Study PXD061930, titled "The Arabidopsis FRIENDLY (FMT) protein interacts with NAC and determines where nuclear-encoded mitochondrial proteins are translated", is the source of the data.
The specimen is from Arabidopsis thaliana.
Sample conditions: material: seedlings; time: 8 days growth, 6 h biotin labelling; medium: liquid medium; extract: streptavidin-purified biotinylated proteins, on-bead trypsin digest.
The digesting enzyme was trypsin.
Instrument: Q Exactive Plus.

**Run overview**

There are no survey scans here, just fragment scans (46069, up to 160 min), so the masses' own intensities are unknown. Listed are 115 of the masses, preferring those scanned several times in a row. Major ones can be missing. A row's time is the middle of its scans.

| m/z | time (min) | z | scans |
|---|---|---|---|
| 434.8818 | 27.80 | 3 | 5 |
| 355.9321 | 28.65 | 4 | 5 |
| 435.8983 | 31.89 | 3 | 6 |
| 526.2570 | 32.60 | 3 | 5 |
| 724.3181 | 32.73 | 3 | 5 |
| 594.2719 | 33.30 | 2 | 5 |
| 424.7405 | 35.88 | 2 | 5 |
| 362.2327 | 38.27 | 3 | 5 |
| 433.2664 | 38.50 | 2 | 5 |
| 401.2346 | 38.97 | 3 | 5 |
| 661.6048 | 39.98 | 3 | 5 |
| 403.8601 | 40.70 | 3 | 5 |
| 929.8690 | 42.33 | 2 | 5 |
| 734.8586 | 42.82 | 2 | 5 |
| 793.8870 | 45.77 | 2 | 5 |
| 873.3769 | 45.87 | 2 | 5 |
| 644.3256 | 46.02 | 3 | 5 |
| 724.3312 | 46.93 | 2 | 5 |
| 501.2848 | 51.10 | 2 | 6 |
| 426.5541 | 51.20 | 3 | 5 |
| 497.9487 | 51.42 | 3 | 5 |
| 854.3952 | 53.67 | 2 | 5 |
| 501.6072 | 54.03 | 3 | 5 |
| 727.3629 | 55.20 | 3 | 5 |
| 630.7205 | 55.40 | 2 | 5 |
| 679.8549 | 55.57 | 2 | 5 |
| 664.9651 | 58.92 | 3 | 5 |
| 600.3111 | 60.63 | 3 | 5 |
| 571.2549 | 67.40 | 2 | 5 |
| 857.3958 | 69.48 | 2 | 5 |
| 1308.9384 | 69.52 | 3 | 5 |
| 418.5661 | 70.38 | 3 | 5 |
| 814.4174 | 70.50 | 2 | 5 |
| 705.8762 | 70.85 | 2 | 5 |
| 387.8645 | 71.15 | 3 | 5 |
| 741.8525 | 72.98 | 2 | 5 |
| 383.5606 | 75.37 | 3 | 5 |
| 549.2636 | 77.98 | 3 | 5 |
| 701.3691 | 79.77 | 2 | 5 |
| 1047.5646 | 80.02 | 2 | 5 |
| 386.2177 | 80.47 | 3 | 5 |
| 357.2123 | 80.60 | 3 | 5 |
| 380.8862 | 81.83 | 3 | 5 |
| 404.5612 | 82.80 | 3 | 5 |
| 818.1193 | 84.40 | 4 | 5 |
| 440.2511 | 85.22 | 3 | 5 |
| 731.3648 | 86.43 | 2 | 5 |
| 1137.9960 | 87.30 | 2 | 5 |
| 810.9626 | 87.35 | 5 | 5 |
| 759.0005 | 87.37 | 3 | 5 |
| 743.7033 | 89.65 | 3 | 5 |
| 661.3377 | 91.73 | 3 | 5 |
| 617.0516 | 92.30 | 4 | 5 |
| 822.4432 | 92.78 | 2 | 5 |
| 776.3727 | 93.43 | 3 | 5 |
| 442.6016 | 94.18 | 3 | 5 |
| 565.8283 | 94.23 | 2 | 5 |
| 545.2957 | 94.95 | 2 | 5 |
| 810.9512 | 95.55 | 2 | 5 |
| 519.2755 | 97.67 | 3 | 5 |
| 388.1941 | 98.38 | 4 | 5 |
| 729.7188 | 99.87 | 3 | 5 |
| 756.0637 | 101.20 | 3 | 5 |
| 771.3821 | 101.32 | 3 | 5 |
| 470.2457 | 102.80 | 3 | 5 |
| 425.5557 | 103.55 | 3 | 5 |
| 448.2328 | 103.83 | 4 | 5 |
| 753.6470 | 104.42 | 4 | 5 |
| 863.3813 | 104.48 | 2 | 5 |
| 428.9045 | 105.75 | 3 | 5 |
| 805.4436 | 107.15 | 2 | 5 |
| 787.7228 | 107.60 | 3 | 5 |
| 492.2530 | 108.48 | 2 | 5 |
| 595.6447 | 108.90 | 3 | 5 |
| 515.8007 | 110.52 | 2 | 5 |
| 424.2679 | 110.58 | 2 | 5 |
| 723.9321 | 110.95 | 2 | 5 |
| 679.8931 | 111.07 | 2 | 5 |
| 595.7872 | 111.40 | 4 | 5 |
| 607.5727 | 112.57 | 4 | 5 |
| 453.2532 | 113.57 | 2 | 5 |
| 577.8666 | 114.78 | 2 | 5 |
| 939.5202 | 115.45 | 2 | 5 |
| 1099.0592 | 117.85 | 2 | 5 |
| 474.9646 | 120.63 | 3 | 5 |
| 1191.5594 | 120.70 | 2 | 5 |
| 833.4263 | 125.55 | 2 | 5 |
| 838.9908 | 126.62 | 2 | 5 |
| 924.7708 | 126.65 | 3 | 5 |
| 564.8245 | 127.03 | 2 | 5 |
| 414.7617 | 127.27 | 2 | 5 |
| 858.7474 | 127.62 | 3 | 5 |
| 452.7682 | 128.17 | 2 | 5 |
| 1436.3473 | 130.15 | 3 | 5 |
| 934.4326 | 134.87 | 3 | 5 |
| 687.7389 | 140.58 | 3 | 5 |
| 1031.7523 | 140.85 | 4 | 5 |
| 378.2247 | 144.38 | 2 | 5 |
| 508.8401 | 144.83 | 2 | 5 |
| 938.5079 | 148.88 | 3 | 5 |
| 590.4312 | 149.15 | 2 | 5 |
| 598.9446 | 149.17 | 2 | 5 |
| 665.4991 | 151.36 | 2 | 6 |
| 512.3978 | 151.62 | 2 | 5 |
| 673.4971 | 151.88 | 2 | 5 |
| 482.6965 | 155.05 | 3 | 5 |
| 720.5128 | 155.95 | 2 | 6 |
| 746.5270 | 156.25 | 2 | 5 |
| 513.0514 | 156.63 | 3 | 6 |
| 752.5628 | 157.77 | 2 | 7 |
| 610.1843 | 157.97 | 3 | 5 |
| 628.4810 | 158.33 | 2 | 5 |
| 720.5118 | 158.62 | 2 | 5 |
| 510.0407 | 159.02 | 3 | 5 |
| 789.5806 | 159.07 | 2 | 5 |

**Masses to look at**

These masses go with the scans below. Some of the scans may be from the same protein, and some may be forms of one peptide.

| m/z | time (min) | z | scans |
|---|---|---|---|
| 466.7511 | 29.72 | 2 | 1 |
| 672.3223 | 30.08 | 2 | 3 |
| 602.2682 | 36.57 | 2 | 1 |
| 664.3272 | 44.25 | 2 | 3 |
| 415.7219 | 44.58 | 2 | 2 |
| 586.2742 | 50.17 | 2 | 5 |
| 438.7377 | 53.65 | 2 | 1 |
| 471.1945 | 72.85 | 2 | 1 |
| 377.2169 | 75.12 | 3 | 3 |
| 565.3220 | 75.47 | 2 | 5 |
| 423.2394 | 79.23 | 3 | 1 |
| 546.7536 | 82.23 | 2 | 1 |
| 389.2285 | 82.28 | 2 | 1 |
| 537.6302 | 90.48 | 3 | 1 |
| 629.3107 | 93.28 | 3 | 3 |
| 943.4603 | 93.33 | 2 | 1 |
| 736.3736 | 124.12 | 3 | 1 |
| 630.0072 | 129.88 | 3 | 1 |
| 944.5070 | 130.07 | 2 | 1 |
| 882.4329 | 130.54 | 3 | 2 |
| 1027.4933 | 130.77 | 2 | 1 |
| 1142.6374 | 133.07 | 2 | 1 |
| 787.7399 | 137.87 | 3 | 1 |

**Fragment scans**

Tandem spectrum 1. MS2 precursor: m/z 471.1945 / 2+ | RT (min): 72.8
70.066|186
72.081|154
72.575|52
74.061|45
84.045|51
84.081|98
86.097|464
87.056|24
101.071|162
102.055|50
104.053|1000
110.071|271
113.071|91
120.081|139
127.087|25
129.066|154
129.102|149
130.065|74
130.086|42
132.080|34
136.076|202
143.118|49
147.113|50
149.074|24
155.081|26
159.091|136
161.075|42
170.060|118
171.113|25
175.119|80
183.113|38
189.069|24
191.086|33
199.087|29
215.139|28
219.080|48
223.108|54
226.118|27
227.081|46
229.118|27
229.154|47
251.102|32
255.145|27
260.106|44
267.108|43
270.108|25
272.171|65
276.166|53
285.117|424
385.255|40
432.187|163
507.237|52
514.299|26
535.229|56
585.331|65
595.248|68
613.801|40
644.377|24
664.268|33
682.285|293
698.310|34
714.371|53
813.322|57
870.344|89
Annotated peaks: 285.117: y2, 432.187: y3, 595.248: y4, 682.285: y5, 813.322: y6, 870.344: y7, 129.066: b2, 260.106: b3, 267.108: y2-H2O, 664.268: y5-H2O, 101.071: a2, 161.075: int GM-CO, 189.069: int GM, 191.086: int MS-CO, 219.080: int MS, 223.108: int SY-CO, 251.102: int SY, 535.229: int SYFH, 84.045: imm(E-H2O), 102.055: imm(E), 104.053: imm(M), 110.071: imm(H), 120.081: imm(F), 136.076: imm(Y)
Top candidate: AGMSYFHE (0.99)
From: Phosphoenolpyruvate carboxylase 1 (PPC1, Q9MAH0) (or a close relative)

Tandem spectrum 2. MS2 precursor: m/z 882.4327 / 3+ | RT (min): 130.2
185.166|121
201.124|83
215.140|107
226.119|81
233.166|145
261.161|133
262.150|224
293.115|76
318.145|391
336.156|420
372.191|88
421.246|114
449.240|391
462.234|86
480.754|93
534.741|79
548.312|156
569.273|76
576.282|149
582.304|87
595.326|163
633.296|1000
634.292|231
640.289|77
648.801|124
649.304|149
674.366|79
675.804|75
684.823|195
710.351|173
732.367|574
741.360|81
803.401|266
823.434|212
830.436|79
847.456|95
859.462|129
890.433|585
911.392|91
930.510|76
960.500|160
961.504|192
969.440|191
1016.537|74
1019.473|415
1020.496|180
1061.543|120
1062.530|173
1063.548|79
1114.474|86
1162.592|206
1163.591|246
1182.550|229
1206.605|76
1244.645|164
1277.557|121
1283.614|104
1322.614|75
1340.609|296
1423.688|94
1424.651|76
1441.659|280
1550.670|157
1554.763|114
Annotated peaks: 595.326: y5, 710.351: y6, 823.434: y7, 960.500: y8, 480.754: y8^2+, 1061.543: y9, 1162.592: y10, 534.741: b9^2+, 648.801: b11^2+, 640.289: b11-NH3^2+, 675.804: b12-NH3^2+, 649.304: b11^2+ iso1, 961.504: y8 iso1, 1163.591: y10 iso1
Top candidate: QESDRHTDVLDAITTHLDIGSYR at M+3 (0.90)
From: Phosphoenolpyruvate carboxylase 1 (PPC1, Q9MAH0)

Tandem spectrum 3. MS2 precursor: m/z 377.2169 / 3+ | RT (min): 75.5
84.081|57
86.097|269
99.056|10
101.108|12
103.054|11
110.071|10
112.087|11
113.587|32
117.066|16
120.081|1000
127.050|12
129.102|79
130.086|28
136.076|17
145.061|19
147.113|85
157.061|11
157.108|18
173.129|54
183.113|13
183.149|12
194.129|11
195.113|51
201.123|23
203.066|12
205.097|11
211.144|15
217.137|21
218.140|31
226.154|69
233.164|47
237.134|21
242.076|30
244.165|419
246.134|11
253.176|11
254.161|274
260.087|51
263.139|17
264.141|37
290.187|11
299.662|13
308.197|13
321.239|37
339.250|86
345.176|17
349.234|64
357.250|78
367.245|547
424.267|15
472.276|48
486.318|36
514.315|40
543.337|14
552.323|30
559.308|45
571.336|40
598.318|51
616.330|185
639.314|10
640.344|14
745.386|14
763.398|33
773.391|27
Annotated peaks: 147.113: y1, 244.165: y2, 357.250: y3, 472.276: y4, 559.308: y5, 616.330: y6, 763.398: y7, 254.161: b2, 367.245: b3, 514.315: b4, 571.336: b5, 773.391: b7, 129.102: y1-H2O, 130.086: y1-NH3, 226.154: y2-H2O, 598.318: y6-H2O, 299.662: y6-H2O^2+, 745.386: y7-H2O, 237.134: b2-NH3, 349.234: b3-H2O, 339.250: a3, 486.318: a4, 543.337: a5, 117.066: int GS-CO, 127.050: int GS-H2O, 145.061: int GS, 183.149: int PL-CO, 203.066: int SD, 205.097: int FG, 211.144: int PL, 242.076: int GSD-H2O, 260.087: int GSD, 84.081: imm(K-NH3), 86.097: imm(L/I), 101.108: imm(K), 112.087: imm(R-NH3), 120.081: imm(F)
Top candidate: RPLFGSDLPK (0.99)
From: Phosphoenolpyruvate carboxylase 1 (PPC1, Q9MAH0)

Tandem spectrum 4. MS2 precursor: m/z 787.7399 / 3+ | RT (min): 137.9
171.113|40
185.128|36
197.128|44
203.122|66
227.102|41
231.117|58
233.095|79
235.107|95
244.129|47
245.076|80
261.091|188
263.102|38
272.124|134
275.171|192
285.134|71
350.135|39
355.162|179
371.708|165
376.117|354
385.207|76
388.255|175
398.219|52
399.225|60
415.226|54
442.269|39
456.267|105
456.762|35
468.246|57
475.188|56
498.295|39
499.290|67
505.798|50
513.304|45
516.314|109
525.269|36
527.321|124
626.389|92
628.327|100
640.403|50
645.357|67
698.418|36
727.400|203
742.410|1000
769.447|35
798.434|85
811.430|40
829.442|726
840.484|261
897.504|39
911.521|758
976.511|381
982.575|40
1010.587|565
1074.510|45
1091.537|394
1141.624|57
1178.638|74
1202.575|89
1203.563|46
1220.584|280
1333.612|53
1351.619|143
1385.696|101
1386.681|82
Annotated peaks: 275.171: y3, 388.255: y4, 516.314: y5, 645.357: y6, 742.410: y7, 371.708: y7^2+, 829.442: y8, 415.226: y8^2+, 976.511: y9, 1091.537: y10, 1220.584: y11, 1351.619: y12, 272.124: b3, 385.207: b4, 513.304: b5, 628.327: b6, 727.400: b7, 840.484: b8, 911.521: b9, 456.267: b9^2+, 1010.587: b10, 505.798: b10^2+, 1141.624: b11, 1385.696: b13, 499.290: y5-NH3, 811.430: y8-H2O, 1074.510: y10-NH3, 1202.575: y11-H2O, 1203.563: y11-NH3, 1333.612: y12-H2O, 244.129: a3, 171.113: int AV, 185.128: int LA, 203.122: int VM-CO, 227.102: int PE, 231.117: int VM, 233.095: int ME-CO, 235.107: int FS, 245.076: int ED, 261.091: int ME, 263.102: int DF, 350.135: int DFS, 355.162: int PEQ, 376.117: int MED, 399.225: int DVLA, 442.269: int AELK, 468.246: int PEQL, 475.188: int VMED, 525.269: int PEQLG
Top candidate: AAELKDVLAVMEDFSPEQLGAK (0.99)
From: Glycine--tRNA ligase, mitochondrial 1 (At1g29880, O23627)

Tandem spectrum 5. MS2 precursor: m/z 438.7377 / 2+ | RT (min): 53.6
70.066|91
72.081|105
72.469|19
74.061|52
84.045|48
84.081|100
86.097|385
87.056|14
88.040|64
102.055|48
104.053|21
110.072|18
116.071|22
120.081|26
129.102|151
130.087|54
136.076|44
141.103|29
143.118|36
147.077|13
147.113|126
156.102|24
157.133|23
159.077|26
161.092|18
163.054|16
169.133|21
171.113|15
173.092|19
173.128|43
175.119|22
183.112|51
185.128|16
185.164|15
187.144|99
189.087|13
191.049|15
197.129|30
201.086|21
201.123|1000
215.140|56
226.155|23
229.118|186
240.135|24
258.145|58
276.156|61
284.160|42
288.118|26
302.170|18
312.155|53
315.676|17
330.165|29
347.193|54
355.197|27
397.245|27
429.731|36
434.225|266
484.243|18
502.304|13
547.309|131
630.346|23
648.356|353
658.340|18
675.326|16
Annotated peaks: 147.113: y1, 276.156: y2, 347.193: y3, 434.225: y4, 547.309: y5, 648.356: y6, 229.118: b2, 330.165: b3, 129.102: y1-H2O, 130.087: y1-NH3, 258.145: y2-H2O, 630.346: y6-H2O, 315.676: y6-H2O^2+, 312.155: b3-H2O, 88.040: a1, 201.123: a2, 302.170: a3, 429.731: precursor-H2O^2+, 159.077: int SA, 173.092: int AE-CO, 187.144: int LT-CO, 197.129: int LT-H2O, 201.086: int AE, 215.140: int LT, 288.118: int SAE, 74.061: imm(T), 84.045: imm(E-H2O), 84.081: imm(K-NH3), 86.097: imm(L/I), 102.055: imm(E)
Top candidate: DLTISAEK (0.99)
From: Glycine--tRNA ligase, mitochondrial 1 (At1g29880, O23627)

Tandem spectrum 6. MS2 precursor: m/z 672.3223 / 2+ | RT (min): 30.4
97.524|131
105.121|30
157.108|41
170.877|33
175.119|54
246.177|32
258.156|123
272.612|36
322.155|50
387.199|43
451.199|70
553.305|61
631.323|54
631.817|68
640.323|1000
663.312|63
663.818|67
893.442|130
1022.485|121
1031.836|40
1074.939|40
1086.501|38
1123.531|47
Annotated peaks: 175.119: y1, 322.155: y2, 451.199: y3, 1086.501: y9, 258.156: b2, 553.305: b5, 893.442: b8, 1022.485: b9, 157.108: y1-H2O, 387.199: y3-CH4SO, 1123.531: y10-CH4SO, 640.323: precursor-CH4SO^2+, 663.312: precursor-H2O^2+, 663.818: precursor-NH3^2+
Top candidate: RTPPTPQDEM[Oxidation]R (0.99)
From: Phosphoenolpyruvate carboxylase 1 (PPC1, Q9MAH0) (or a close relative)

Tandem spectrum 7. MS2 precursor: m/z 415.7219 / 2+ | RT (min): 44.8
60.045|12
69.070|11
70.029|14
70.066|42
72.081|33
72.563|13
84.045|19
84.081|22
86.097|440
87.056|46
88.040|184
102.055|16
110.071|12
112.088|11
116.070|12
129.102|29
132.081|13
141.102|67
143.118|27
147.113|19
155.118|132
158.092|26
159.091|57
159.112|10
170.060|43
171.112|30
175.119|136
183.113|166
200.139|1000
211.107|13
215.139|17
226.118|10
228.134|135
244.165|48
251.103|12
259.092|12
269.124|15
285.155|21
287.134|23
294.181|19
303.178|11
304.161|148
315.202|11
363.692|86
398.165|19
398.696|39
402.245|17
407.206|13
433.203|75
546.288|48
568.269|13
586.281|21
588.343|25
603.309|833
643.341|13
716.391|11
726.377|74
Annotated peaks: 175.119: y1, 304.161: y2, 433.203: y3, 546.288: y4, 603.309: y5, 716.391: y6, 228.134: b2, 285.155: b3, 158.092: y1-NH3, 287.134: y2-NH3, 586.281: y5-NH3, 211.107: b2-NH3, 87.056: a1, 200.139: a2, 407.206: precursor-NH3^2+, 143.118: int IG-CO, 171.112: int IG, 259.092: int EE, 84.045: imm(E-H2O), 86.097: imm(L/I), 102.055: imm(E), 112.088: imm(R-NH3)
Top candidate: NIGIEER (0.99)
From: Phosphoenolpyruvate carboxylase 1 (PPC1, Q9MAH0)

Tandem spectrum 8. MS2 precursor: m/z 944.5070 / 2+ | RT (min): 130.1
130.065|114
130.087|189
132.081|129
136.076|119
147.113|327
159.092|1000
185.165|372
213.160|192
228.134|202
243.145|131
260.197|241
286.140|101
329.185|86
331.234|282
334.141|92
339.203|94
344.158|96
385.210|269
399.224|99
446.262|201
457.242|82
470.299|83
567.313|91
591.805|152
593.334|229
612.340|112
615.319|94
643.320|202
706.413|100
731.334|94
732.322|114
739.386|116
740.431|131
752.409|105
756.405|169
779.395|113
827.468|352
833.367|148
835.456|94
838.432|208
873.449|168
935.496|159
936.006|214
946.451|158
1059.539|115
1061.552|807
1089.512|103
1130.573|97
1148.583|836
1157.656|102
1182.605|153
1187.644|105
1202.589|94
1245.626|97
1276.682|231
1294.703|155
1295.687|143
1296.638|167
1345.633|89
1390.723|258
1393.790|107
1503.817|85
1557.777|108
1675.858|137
Annotated peaks: 147.113: y1, 260.197: y2, 331.234: y3, 446.262: y4, 593.334: y5, 706.413: y6, 835.456: y7, 1061.552: y9, 1148.583: y10, 1276.682: y11, 1390.723: y12, 1503.817: y13, 752.409: y13^2+, 1675.858: y15, 838.432: y15^2+, 213.160: b2, 385.210: b4, 612.340: b6, 740.431: b7, 827.468: b8, 1182.605: b11, 591.805: b11^2+, 1295.687: b12, 1557.777: b14, 779.395: b14^2+, 130.087: y1-NH3, 1130.573: y10-H2O, 185.165: a2, 935.496: precursor-H2O^2+, 228.134: int LN, 243.145: int NK, 286.140: int GDL, 334.141: int FDA
Top candidate: LVGDLNKSPEEIFDALK (0.99)
From: Phosphoenolpyruvate carboxylase 1 (PPC1, Q9MAH0)

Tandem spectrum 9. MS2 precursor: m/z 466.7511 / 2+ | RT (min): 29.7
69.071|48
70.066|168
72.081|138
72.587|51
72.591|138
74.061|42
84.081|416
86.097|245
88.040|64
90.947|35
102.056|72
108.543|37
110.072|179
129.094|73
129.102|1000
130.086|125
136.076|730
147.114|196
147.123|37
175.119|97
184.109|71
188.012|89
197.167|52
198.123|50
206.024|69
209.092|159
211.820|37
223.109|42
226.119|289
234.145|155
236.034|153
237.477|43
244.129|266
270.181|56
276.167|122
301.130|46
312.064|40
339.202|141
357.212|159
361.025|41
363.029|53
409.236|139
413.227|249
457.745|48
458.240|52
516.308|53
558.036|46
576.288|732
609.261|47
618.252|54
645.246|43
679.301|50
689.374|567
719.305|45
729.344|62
Annotated peaks: 175.119: y1, 276.167: y2, 413.227: y3, 576.288: y4, 689.374: y5, 409.236: y6^2+, 244.129: b2, 357.212: b3, 226.119: b2-H2O, 339.202: b3-H2O, 88.040: a1, 457.745: precursor-H2O^2+, 458.240: precursor-NH3^2+, 301.130: int YH, 74.061: imm(T), 84.081: imm(K-NH3), 86.097: imm(L/I), 110.072: imm(H), 136.076: imm(Y)
Top candidate: DKLYHTR (0.99)
From: Phosphoenolpyruvate carboxylase 1 (PPC1, Q9MAH0) (or a close relative)

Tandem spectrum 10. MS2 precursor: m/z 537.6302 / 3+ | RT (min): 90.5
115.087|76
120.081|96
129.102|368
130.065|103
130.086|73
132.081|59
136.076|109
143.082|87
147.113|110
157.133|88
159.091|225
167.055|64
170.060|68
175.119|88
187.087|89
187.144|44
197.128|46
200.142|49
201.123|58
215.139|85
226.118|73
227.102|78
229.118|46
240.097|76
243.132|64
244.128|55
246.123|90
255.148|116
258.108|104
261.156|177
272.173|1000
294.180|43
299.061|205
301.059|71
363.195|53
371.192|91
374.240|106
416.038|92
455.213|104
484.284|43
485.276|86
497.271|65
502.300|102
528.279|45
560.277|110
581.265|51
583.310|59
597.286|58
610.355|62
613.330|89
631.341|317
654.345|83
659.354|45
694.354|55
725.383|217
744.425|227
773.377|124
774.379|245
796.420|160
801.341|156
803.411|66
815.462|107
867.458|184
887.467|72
Annotated peaks: 147.113: y1, 261.156: y2, 374.240: y3, 502.300: y4, 631.341: y5, 744.425: y6, 815.462: y7, 143.082: b2, 497.271: b5, 610.355: b6, 725.383: b7, 363.195: b7^2+, 796.420: b8, 867.458: b9, 129.102: y1-H2O, 130.086: y1-NH3, 244.128: y2-NH3, 485.276: y4-NH3, 613.330: y5-H2O, 115.087: a2, 258.108: int DAA, 371.192: int IEQ, 455.213: int PEID, 597.286: int PEIDAA
Top candidate: AAKPEIDAAIEQLNK (0.99)
From: Glycine--tRNA ligase, mitochondrial 1 (At1g29880, O23627)

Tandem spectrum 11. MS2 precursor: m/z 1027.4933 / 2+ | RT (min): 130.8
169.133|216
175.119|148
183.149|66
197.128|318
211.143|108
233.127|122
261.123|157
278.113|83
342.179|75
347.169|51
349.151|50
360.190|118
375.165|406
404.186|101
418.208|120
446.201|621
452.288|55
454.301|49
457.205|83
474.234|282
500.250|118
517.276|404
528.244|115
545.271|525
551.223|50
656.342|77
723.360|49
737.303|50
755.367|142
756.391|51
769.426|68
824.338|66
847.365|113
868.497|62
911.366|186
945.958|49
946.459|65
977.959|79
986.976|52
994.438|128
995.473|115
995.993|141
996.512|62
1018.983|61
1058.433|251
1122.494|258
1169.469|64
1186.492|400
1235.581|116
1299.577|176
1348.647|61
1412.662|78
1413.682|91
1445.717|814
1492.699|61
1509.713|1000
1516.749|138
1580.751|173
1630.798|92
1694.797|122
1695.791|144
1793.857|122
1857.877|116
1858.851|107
Annotated peaks: 175.119: y1, 347.169: y3, 404.186: y4, 551.223: y5, 737.303: y6, 824.338: y7, 911.366: y8, 1058.433: y9, 1186.492: y10, 1299.577: y11, 1412.662: y12, 1509.713: y13, 755.367: y13^2+, 1580.751: y14, 1694.797: y15, 977.959: y17^2+, 197.128: b2, 360.190: b3, 474.234: b4, 545.271: b5, 868.497: b8, 847.365: y8-CH4SO, 994.438: y9-CH4SO, 1122.494: y10-CH4SO, 1169.469: y10-NH3, 1235.581: y11-CH4SO, 1445.717: y13-CH4SO, 1492.699: y13-NH3, 723.360: y13-CH4SO^2+, 1516.749: y14-CH4SO, 1630.798: y15-CH4SO, 1793.857: y16-CH4SO, 945.958: y17-CH4SO^2+, 342.179: b3-H2O, 457.205: b4-NH3, 528.244: b5-NH3, 169.133: a2, 517.276: a5, 1018.983: precursor-NH3^2+, 183.149: int PL-CO, 211.143: int PL, 233.127: int PY-CO, 261.123: int PY, 278.113: int YN, 349.151: int YNA, 375.165: int PYN, 446.201: int PYNA, 452.288: int PLIQ, 656.342: int PYNAPL, 946.459: y17-CH4SO^2+ iso1, 1695.791: y15 iso1
Top candidate: VPYNAPLIQFSSWM[Oxidation]GGDR (0.99)
From: Phosphoenolpyruvate carboxylase 1 (PPC1, Q9MAH0) (or a close relative)

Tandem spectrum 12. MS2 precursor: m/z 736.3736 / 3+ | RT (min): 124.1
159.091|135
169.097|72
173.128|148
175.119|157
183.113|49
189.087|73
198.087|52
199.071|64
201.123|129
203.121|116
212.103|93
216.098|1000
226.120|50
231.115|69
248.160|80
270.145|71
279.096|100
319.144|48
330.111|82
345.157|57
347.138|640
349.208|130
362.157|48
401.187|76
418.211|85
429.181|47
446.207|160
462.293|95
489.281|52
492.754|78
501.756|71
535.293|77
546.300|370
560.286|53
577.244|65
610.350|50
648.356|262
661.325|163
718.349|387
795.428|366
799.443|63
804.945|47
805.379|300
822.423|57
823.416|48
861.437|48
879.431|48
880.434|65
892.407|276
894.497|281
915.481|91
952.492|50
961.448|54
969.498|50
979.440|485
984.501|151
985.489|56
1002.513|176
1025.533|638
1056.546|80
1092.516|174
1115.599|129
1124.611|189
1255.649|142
Annotated peaks: 175.119: y1, 489.281: y4, 546.300: y5, 661.325: y6, 718.349: y7, 805.379: y8, 892.407: y9, 979.440: y10, 1092.516: y11, 189.087: b2, 915.481: b8, 1002.513: b9, 501.756: b9^2+, 1115.599: b10, 961.448: y10-H2O, 823.416: y16-NH3^2+, 270.145: b3-H2O, 984.501: b9-H2O, 985.489: b9-NH3, 492.754: b9-H2O^2+, 822.423: b16-H2O^2+
Top candidate: STVEKELQSIISSSGN[Deamidated]GSLNR (0.99)
From: Glycine--tRNA ligase, mitochondrial 1 (At1g29880, O23627)

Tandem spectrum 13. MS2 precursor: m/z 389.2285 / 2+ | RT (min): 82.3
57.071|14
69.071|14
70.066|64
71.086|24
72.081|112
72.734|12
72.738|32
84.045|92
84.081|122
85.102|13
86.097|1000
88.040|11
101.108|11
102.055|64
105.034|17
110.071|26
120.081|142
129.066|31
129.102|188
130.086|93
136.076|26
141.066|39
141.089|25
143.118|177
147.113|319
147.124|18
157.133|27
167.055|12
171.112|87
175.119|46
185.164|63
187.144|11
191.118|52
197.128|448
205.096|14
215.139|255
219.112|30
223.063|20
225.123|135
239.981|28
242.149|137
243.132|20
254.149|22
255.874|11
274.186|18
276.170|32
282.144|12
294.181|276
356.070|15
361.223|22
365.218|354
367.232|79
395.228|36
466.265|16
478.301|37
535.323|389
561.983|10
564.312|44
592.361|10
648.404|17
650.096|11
Annotated peaks: 147.113: y1, 294.181: y2, 365.218: y3, 478.301: y4, 535.323: y5, 648.404: y6, 243.132: b2, 129.102: y1-H2O, 130.086: y1-NH3, 276.170: y2-H2O, 225.123: b2-H2O, 282.144: b3-H2O, 395.228: b4-H2O, 466.265: b5-H2O, 102.055: a1, 215.139: a2, 143.118: int LG-CO, 171.112: int LG, 191.118: int AF-CO, 219.112: int AF, 242.149: int GLA, 84.045: imm(E-H2O), 84.081: imm(K-NH3), 86.097: imm(L/I), 101.108: imm(K), 120.081: imm(F)
Top candidate: ELGLAFK (0.99)
From: Glycine--tRNA ligase, mitochondrial 1 (At1g29880, O23627)

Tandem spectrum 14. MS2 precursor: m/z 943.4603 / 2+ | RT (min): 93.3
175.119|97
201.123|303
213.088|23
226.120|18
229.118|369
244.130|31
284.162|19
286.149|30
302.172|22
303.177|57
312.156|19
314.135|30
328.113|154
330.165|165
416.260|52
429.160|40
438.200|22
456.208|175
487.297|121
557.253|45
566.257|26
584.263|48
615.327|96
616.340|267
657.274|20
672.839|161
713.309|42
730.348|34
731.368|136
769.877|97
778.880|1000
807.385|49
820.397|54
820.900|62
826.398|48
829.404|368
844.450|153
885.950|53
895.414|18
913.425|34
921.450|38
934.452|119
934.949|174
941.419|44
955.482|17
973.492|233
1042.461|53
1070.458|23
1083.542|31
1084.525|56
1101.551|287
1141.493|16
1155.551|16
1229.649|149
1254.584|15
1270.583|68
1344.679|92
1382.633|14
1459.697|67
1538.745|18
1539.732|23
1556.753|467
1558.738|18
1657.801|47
Annotated peaks: 175.119: y1, 303.177: y2, 416.260: y3, 487.297: y4, 616.340: y5, 731.368: y6, 844.450: y7, 973.492: y8, 1101.551: y9, 1229.649: y10, 615.327: y10^2+, 1344.679: y11, 672.839: y11^2+, 1459.697: y12, 730.348: y12^2+, 1556.753: y13, 778.880: y13^2+, 1657.801: y14, 829.404: y14^2+, 885.950: y15^2+, 229.118: b2, 330.165: b3, 657.274: b6, 913.425: b8, 1042.461: b9, 1155.551: b10, 1270.583: b11, 286.149: y2-NH3, 955.482: y8-H2O, 1083.542: y9-H2O, 1084.525: y9-NH3, 1538.745: y13-H2O, 1539.732: y13-NH3, 769.877: y13-H2O^2+, 820.397: y14-H2O^2+, 312.156: b3-H2O, 895.414: b8-H2O, 201.123: a2, 302.172: a3, 934.452: precursor-H2O^2+, 934.949: precursor-NH3^2+, 213.088: int PD, 244.130: int DK, 314.135: int TPD, 328.113: int PDD, 429.160: int TPDD, 456.208: int PDDK, 584.263: int PDDKQ, 713.309: int PDDKQE, 820.900: y14-H2O^2+ iso1
Top candidate: DITPDDKQELDEALQR (0.99)
From: Phosphoenolpyruvate carboxylase 1 (PPC1, Q9MAH0) (or a close relative)

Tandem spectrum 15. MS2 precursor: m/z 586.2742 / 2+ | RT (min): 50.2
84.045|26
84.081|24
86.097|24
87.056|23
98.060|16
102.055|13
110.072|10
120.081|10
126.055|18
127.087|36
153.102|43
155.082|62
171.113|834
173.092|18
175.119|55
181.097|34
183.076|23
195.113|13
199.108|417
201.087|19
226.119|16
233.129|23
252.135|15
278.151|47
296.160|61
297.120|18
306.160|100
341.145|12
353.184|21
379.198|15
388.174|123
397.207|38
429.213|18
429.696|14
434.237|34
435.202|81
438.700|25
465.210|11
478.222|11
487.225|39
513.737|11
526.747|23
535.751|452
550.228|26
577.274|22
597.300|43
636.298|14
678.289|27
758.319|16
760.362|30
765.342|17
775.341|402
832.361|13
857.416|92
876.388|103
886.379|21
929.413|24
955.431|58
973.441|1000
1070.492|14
Annotated peaks: 175.119: y1, 306.160: y2, 435.202: y3, 550.228: y4, 678.289: y5, 775.341: y6, 388.174: y6^2+, 876.388: y7, 438.700: y7^2+, 973.441: y8, 487.225: y8^2+, 1070.492: y9, 535.751: y9^2+, 199.108: b2, 296.160: b3, 397.207: b4, 758.319: y6-NH3, 429.696: y7-H2O^2+, 955.431: y8-H2O, 478.222: y8-H2O^2+, 526.747: y9-H2O^2+, 181.097: b2-H2O, 278.151: b3-H2O, 379.198: b4-H2O, 171.113: a2, 577.274: precursor-H2O^2+, 195.113: int PP, 226.119: int PQ, 341.145: int PQD, 636.298: int PPTPQD, 84.045: imm(E-H2O), 102.055: imm(E)
Top candidate: TPPTPQDEMR (0.99)
From: Phosphoenolpyruvate carboxylase 1 (PPC1, Q9MAH0) (or a close relative)

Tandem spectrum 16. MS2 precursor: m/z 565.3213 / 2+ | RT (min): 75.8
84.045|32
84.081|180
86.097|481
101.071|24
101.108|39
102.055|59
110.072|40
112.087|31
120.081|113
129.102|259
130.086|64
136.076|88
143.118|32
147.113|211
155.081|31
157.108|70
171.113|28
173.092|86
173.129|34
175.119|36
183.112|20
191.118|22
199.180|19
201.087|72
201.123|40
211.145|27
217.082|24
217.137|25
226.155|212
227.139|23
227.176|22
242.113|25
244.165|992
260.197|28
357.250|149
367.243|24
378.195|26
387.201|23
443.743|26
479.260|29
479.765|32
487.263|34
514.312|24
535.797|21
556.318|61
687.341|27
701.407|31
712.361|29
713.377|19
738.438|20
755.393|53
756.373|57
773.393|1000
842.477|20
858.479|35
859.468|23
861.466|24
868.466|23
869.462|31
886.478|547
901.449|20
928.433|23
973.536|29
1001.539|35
The same neutral mass as scan 3, at another charge and at about the same time. Shared peaks include scan 3's b3, b4, b7, y1, y2 and y3.
Annotated peaks: 147.113: y1, 244.165: y2, 357.250: y3, 973.536: y9, 367.243: b3, 514.312: b4, 773.393: b7, 387.201: b7^2+, 886.478: b8, 443.743: b8^2+, 129.102: y1-H2O, 130.086: y1-NH3, 226.155: y2-H2O, 227.139: y2-NH3, 858.479: y8-H2O, 756.373: b7-NH3, 378.195: b7-H2O^2+, 868.466: b8-H2O, 556.318: precursor-H2O^2+, 211.145: int PL, 84.081: imm(K-NH3), 86.097: imm(L/I), 101.108: imm(K), 112.087: imm(R-NH3), 120.081: imm(F)
Top candidate: RPLFGSDLPK (0.99)
From: Phosphoenolpyruvate carboxylase 1 (PPC1, Q9MAH0)

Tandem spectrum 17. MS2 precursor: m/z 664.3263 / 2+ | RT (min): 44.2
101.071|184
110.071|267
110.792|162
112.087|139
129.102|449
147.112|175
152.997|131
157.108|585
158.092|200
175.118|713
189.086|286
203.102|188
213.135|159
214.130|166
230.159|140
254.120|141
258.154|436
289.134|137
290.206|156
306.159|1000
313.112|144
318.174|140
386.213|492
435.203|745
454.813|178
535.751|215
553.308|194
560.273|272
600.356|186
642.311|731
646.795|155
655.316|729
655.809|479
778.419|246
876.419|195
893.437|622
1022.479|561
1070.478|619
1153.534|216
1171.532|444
Against scan 6, this peptide measures about 15.99 Da lighter. Recurring here: scan 6's b2, b5, b8, b9 and y1. Shifted by that mass: that scan's y2 to 306.159, y3 to 435.203.
Annotated peaks: 175.118: y1, 306.159: y2, 435.203: y3, 1070.478: y9, 535.751: y9^2+, 1171.532: y10, 258.154: b2, 553.308: b5, 778.419: b7, 893.437: b8, 1022.479: b9, 1153.534: b10, 157.108: y1-H2O, 158.092: y1-NH3, 289.134: y2-NH3, 876.419: b8-NH3, 230.159: a2, 655.316: precursor-H2O^2+, 655.809: precursor-NH3^2+, 101.071: imm(Q), 112.087: imm(R-NH3)
Top candidate: RTPPTPQDEMR (0.99)
From: Phosphoenolpyruvate carboxylase 1 (PPC1, Q9MAH0) (or a close relative)

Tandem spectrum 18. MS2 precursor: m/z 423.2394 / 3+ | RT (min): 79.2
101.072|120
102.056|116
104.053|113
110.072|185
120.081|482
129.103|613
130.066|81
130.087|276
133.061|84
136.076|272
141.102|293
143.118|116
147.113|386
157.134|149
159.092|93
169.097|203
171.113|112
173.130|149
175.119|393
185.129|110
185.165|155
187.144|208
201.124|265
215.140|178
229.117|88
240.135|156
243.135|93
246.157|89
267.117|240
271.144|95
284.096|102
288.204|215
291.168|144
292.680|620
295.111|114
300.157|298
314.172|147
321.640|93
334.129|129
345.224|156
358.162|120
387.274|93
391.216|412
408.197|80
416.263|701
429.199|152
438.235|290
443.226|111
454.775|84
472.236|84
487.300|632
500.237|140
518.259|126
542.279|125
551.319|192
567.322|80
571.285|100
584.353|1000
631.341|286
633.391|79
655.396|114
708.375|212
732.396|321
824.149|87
Annotated peaks: 175.119: y1, 246.157: y2, 345.224: y3, 416.263: y4, 487.300: y5, 584.353: y6, 292.680: y6^2+, 655.396: y7, 185.129: b2, 300.157: b3, 542.279: b5, 567.322: y6-NH3, 157.134: a2, 240.135: int AAP, 314.172: int LEA, 358.162: int DLE, 429.199: int ADLE, 102.056: imm(E)
Top candidate: LADLEAAPAAVAR (0.99)
From: Phosphoenolpyruvate carboxylase 1 (PPC1, Q9MAH0) (or a close relative)
Another precursor seems to contribute: M[Oxidation]FLFGSK (2+, m/z 423.21): 147.113: y1, 291.168: y3, 295.111: b2, 408.197: b3, 438.235: y4, 551.319: y5

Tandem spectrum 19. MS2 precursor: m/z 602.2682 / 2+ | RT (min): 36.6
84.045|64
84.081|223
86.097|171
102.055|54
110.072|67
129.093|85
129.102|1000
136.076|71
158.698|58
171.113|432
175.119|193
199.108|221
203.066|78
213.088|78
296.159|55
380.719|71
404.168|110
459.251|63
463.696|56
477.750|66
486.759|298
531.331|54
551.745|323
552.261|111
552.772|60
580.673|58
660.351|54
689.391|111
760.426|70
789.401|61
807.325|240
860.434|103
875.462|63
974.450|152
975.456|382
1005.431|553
Against scan 15, the neutral mass is about 31.99 Da heavier. The peaks in common include scan 15's b2, b3 and y1. Moved by the same mass, divided by the ion's charge: scan 15's y6 to 807.325, y6^2+ to 404.168, y8 to 1005.431, y9^2+ to 551.745.
Annotated peaks: 175.119: y1, 807.325: y6, 404.168: y6^2+, 1005.431: y8, 551.745: y9^2+, 199.108: b2, 296.159: b3, 171.113: a2, 84.045: imm(E-H2O), 102.055: imm(E)
Top candidate: TPPTPQDEM[Dioxidation]R (0.85)
From: Phosphoenolpyruvate carboxylase 1 (PPC1, Q9MAH0) (or a close relative)

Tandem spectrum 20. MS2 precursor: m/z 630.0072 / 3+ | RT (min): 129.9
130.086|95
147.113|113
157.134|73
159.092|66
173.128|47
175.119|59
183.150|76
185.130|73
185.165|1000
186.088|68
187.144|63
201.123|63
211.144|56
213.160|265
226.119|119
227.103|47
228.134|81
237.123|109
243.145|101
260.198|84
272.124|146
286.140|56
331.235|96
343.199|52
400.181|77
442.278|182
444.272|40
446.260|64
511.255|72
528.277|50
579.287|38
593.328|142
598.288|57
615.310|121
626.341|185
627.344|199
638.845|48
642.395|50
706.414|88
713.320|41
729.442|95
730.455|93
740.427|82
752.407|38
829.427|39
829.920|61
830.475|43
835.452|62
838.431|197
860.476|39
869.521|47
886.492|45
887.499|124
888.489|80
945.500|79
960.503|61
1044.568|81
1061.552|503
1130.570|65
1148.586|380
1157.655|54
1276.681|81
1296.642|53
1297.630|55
The same neutral mass as scan 8, at another charge and at about the same time. The peaks in common include that scan's y5, y6, y7, y9, y10, y11, y13^2+ and y15^2+.
Annotated peaks: 147.113: y1, 260.198: y2, 331.235: y3, 446.260: y4, 593.328: y5, 706.414: y6, 835.452: y7, 1061.552: y9, 1148.586: y10, 1276.681: y11, 638.845: y11^2+, 752.407: y13^2+, 838.431: y15^2+, 213.160: b2, 740.427: b7, 130.086: y1-NH3, 1130.570: y10-H2O, 829.427: y15-H2O^2+, 829.920: y15-NH3^2+, 185.165: a2, 157.134: int AL-CO, 185.130: int AL, 227.103: int PE, 228.134: int LN, 243.145: int NK, 272.124: int VGD, 286.140: int GDL, 400.181: int GDLN
Top candidate: LVGDLNKSPEEIFDALK (0.99)
From: Phosphoenolpyruvate carboxylase 1 (PPC1, Q9MAH0)
Another precursor seems to contribute: ATPLIVHLVDTSSLPLGR (3+, m/z 630.37): 175.119: y1, 442.278: y4, 642.395: y6, 830.475: y8, 945.500: y9, 1044.568: y10, 1157.655: y11

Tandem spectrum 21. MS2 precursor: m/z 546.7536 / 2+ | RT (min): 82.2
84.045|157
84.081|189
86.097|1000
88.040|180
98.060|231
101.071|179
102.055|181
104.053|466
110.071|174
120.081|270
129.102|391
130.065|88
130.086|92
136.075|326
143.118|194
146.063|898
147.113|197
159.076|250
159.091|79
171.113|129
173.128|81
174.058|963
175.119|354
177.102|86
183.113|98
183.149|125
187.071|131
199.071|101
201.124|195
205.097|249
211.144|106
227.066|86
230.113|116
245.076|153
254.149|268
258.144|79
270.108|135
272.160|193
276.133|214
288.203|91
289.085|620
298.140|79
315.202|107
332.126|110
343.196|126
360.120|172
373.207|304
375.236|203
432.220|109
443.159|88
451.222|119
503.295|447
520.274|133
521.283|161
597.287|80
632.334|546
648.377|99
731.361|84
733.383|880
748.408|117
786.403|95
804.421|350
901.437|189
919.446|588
Annotated peaks: 175.119: y1, 288.203: y2, 375.236: y3, 503.295: y4, 632.334: y5, 733.383: y6, 804.421: y7, 919.446: y8, 174.058: b1, 289.085: b2, 360.120: b3, 786.403: y7-H2O, 901.437: y8-H2O, 451.222: y8-H2O^2+, 443.159: b4-H2O, 146.063: a1, 332.126: a3, 159.076: int DA-CO, 173.128: int SL-CO, 183.113: int SL-H2O, 187.071: int DA, 201.124: int SL, 84.045: imm(E-H2O), 86.097: imm(L/I), 88.040: imm(D), 101.071: imm(Q), 102.055: imm(E), 104.053: imm(M)
Top candidate: [Acetyl]-MDATEQSLR (0.99)
From: Glycine--tRNA ligase, mitochondrial 1 (At1g29880, O23627)

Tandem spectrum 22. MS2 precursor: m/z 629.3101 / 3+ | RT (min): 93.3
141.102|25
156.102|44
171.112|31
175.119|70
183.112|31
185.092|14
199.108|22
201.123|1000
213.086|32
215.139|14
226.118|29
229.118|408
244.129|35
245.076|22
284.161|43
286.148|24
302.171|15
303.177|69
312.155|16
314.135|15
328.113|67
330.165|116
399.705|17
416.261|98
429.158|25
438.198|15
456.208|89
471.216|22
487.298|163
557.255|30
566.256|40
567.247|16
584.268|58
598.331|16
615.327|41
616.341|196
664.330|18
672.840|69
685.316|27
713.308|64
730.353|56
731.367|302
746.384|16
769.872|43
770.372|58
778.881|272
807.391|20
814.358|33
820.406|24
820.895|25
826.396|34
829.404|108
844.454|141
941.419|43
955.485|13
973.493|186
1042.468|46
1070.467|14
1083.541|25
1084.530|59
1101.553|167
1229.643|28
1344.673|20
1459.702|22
Same neutral mass as scan 14, at another charge and at about the same time. Shared peaks include that scan's y10, y10^2+, y11, y11^2+, y12, y12^2+, y13^2+ and y14^2+.
Annotated peaks: 175.119: y1, 303.177: y2, 416.261: y3, 487.298: y4, 616.341: y5, 731.367: y6, 844.454: y7, 973.493: y8, 1101.553: y9, 1229.643: y10, 615.327: y10^2+, 1344.673: y11, 672.840: y11^2+, 1459.702: y12, 730.353: y12^2+, 778.881: y13^2+, 829.404: y14^2+, 229.118: b2, 330.165: b3, 1042.468: b9, 286.148: y2-NH3, 598.331: y5-H2O, 955.485: y8-H2O, 1083.541: y9-H2O, 1084.530: y9-NH3, 664.330: y11-NH3^2+, 769.872: y13-H2O^2+, 770.372: y13-NH3^2+, 820.406: y14-H2O^2+, 820.895: y14-NH3^2+, 312.155: b3-H2O, 201.123: a2, 302.171: a3, 171.112: int TP-CO, 185.092: int PD-CO, 199.108: int TP, 213.086: int PD, 215.139: int IT, 244.129: int DK, 245.076: int DE, 314.135: int TPD, 328.113: int PDD, 429.158: int TPDD, 456.208: int PDDK, 584.268: int PDDKQ, 713.308: int PDDKQE
Top candidate: DITPDDKQELDEALQR (0.99)
From: Phosphoenolpyruvate carboxylase 1 (PPC1, Q9MAH0) (or a close relative)

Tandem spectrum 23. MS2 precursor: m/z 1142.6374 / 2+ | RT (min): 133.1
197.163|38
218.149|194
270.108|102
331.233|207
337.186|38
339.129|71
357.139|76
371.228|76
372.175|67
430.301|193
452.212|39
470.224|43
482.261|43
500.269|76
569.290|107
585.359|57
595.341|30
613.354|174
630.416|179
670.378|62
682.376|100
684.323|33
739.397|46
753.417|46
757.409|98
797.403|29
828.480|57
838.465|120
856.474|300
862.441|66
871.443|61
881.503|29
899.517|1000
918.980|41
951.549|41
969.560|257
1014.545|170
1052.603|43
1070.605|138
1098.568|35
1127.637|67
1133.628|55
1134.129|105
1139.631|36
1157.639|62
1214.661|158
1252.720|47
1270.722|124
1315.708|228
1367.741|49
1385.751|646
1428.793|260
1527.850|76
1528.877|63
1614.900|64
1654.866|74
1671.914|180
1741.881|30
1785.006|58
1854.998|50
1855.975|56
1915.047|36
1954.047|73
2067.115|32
Annotated peaks: 218.149: y2, 331.233: y3, 430.301: y4, 630.416: y6, 899.517: y9, 1014.545: y10, 1127.637: y11, 1214.661: y12, 1315.708: y13, 1428.793: y14, 1527.850: y15, 1614.900: y16, 1671.914: y17, 1785.006: y18, 371.228: b3, 500.269: b4, 613.354: b5, 670.378: b6, 757.409: b7, 856.474: b8, 969.560: b9, 1070.605: b10, 1157.639: b11, 1270.722: b12, 1385.751: b13, 1741.881: b17, 871.443: b17^2+, 1954.047: b19, 2067.115: b20, 881.503: y9-H2O, 482.261: b4-H2O, 595.341: b5-H2O, 739.397: b7-H2O, 838.465: b8-H2O, 951.549: b9-H2O, 1052.603: b10-H2O, 1139.631: b11-H2O, 1252.720: b12-H2O, 1367.741: b13-H2O, 862.441: b17-H2O^2+, 918.980: b18-H2O^2+, 585.359: a5, 828.480: a8, 1133.628: precursor-H2O^2+, 1134.129: precursor-NH3^2+, 270.108: int DPG, 357.139: int PGDS, 372.175: int LEE, 470.224: int PGDSI, 569.290: int PGDSIV
Top candidate: KLEELGSVLTSLDPGDSIVIAK (0.99)
From: Phosphoenolpyruvate carboxylase 1 (PPC1, Q9MAH0)

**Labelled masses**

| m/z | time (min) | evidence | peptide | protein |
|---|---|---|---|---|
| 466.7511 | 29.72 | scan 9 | DKLYHTR | PPC1 (or a close relative) |
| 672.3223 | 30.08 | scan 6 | RTPPTPQDEM[Oxidation]R | PPC1 (or a close relative) |
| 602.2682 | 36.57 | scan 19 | TPPTPQDEM[Dioxidation]R | PPC1 (or a close relative) |
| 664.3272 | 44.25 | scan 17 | RTPPTPQDEMR | PPC1 (or a close relative) |
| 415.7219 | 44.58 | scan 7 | NIGIEER | PPC1 |
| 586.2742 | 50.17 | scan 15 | TPPTPQDEMR | PPC1 (or a close relative) |
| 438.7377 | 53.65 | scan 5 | DLTISAEK | At1g29880 |
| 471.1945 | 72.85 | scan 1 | AGMSYFHE | PPC1 (or a close relative) |
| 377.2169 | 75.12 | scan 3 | RPLFGSDLPK | PPC1 |
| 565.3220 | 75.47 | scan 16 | RPLFGSDLPK | PPC1 |
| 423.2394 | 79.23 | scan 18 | LADLEAAPAAVAR | PPC1 (or a close relative) |
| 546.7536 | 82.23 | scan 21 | [Acetyl]-MDATEQSLR | At1g29880 |
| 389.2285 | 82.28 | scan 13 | ELGLAFK | At1g29880 |
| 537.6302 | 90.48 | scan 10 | AAKPEIDAAIEQLNK | At1g29880 |
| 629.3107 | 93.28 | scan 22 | DITPDDKQELDEALQR | PPC1 (or a close relative) |
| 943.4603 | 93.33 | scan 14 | DITPDDKQELDEALQR | PPC1 (or a close relative) |
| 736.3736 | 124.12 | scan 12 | STVEKELQSIISSSGN[Deamidated]GSLNR | At1g29880 |
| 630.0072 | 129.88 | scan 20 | LVGDLNKSPEEIFDALK | PPC1 |
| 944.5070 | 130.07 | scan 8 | LVGDLNKSPEEIFDALK | PPC1 |
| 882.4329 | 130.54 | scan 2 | QESDRHTDVLDAITTHLDIGSYR at M+3 | PPC1 |
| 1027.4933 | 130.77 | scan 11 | VPYNAPLIQFSSWM[Oxidation]GGDR | PPC1 (or a close relative) |
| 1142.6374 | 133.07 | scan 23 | KLEELGSVLTSLDPGDSIVIAK | PPC1 |
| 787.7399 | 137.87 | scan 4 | AAELKDVLAVMEDFSPEQLGAK | At1g29880 |

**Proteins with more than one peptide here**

- Scans 1, 2, 3, 6, 7, 8, 9, 11, 14, 15, 16, 17, 18, 19, 20, 22 and 23: 12 peptides of Phosphoenolpyruvate carboxylase 1 (PPC1, Q9MAH0). These scans cover residues 75-96, 146-162, 200-215, 228-246, 265-289, 376-382, 453-475, 494-503 and 564-576 of its 967 residues. 7 of the peptides could also come from a close relative.
- Scans 4, 5, 10, 12, 13 and 21: 6 peptides of Glycine--tRNA ligase, mitochondrial 1 (At1g29880, O23627). These scans cover residues 40-48, 73-87, 93-113, 225-254 and 500-506 of its 729 residues.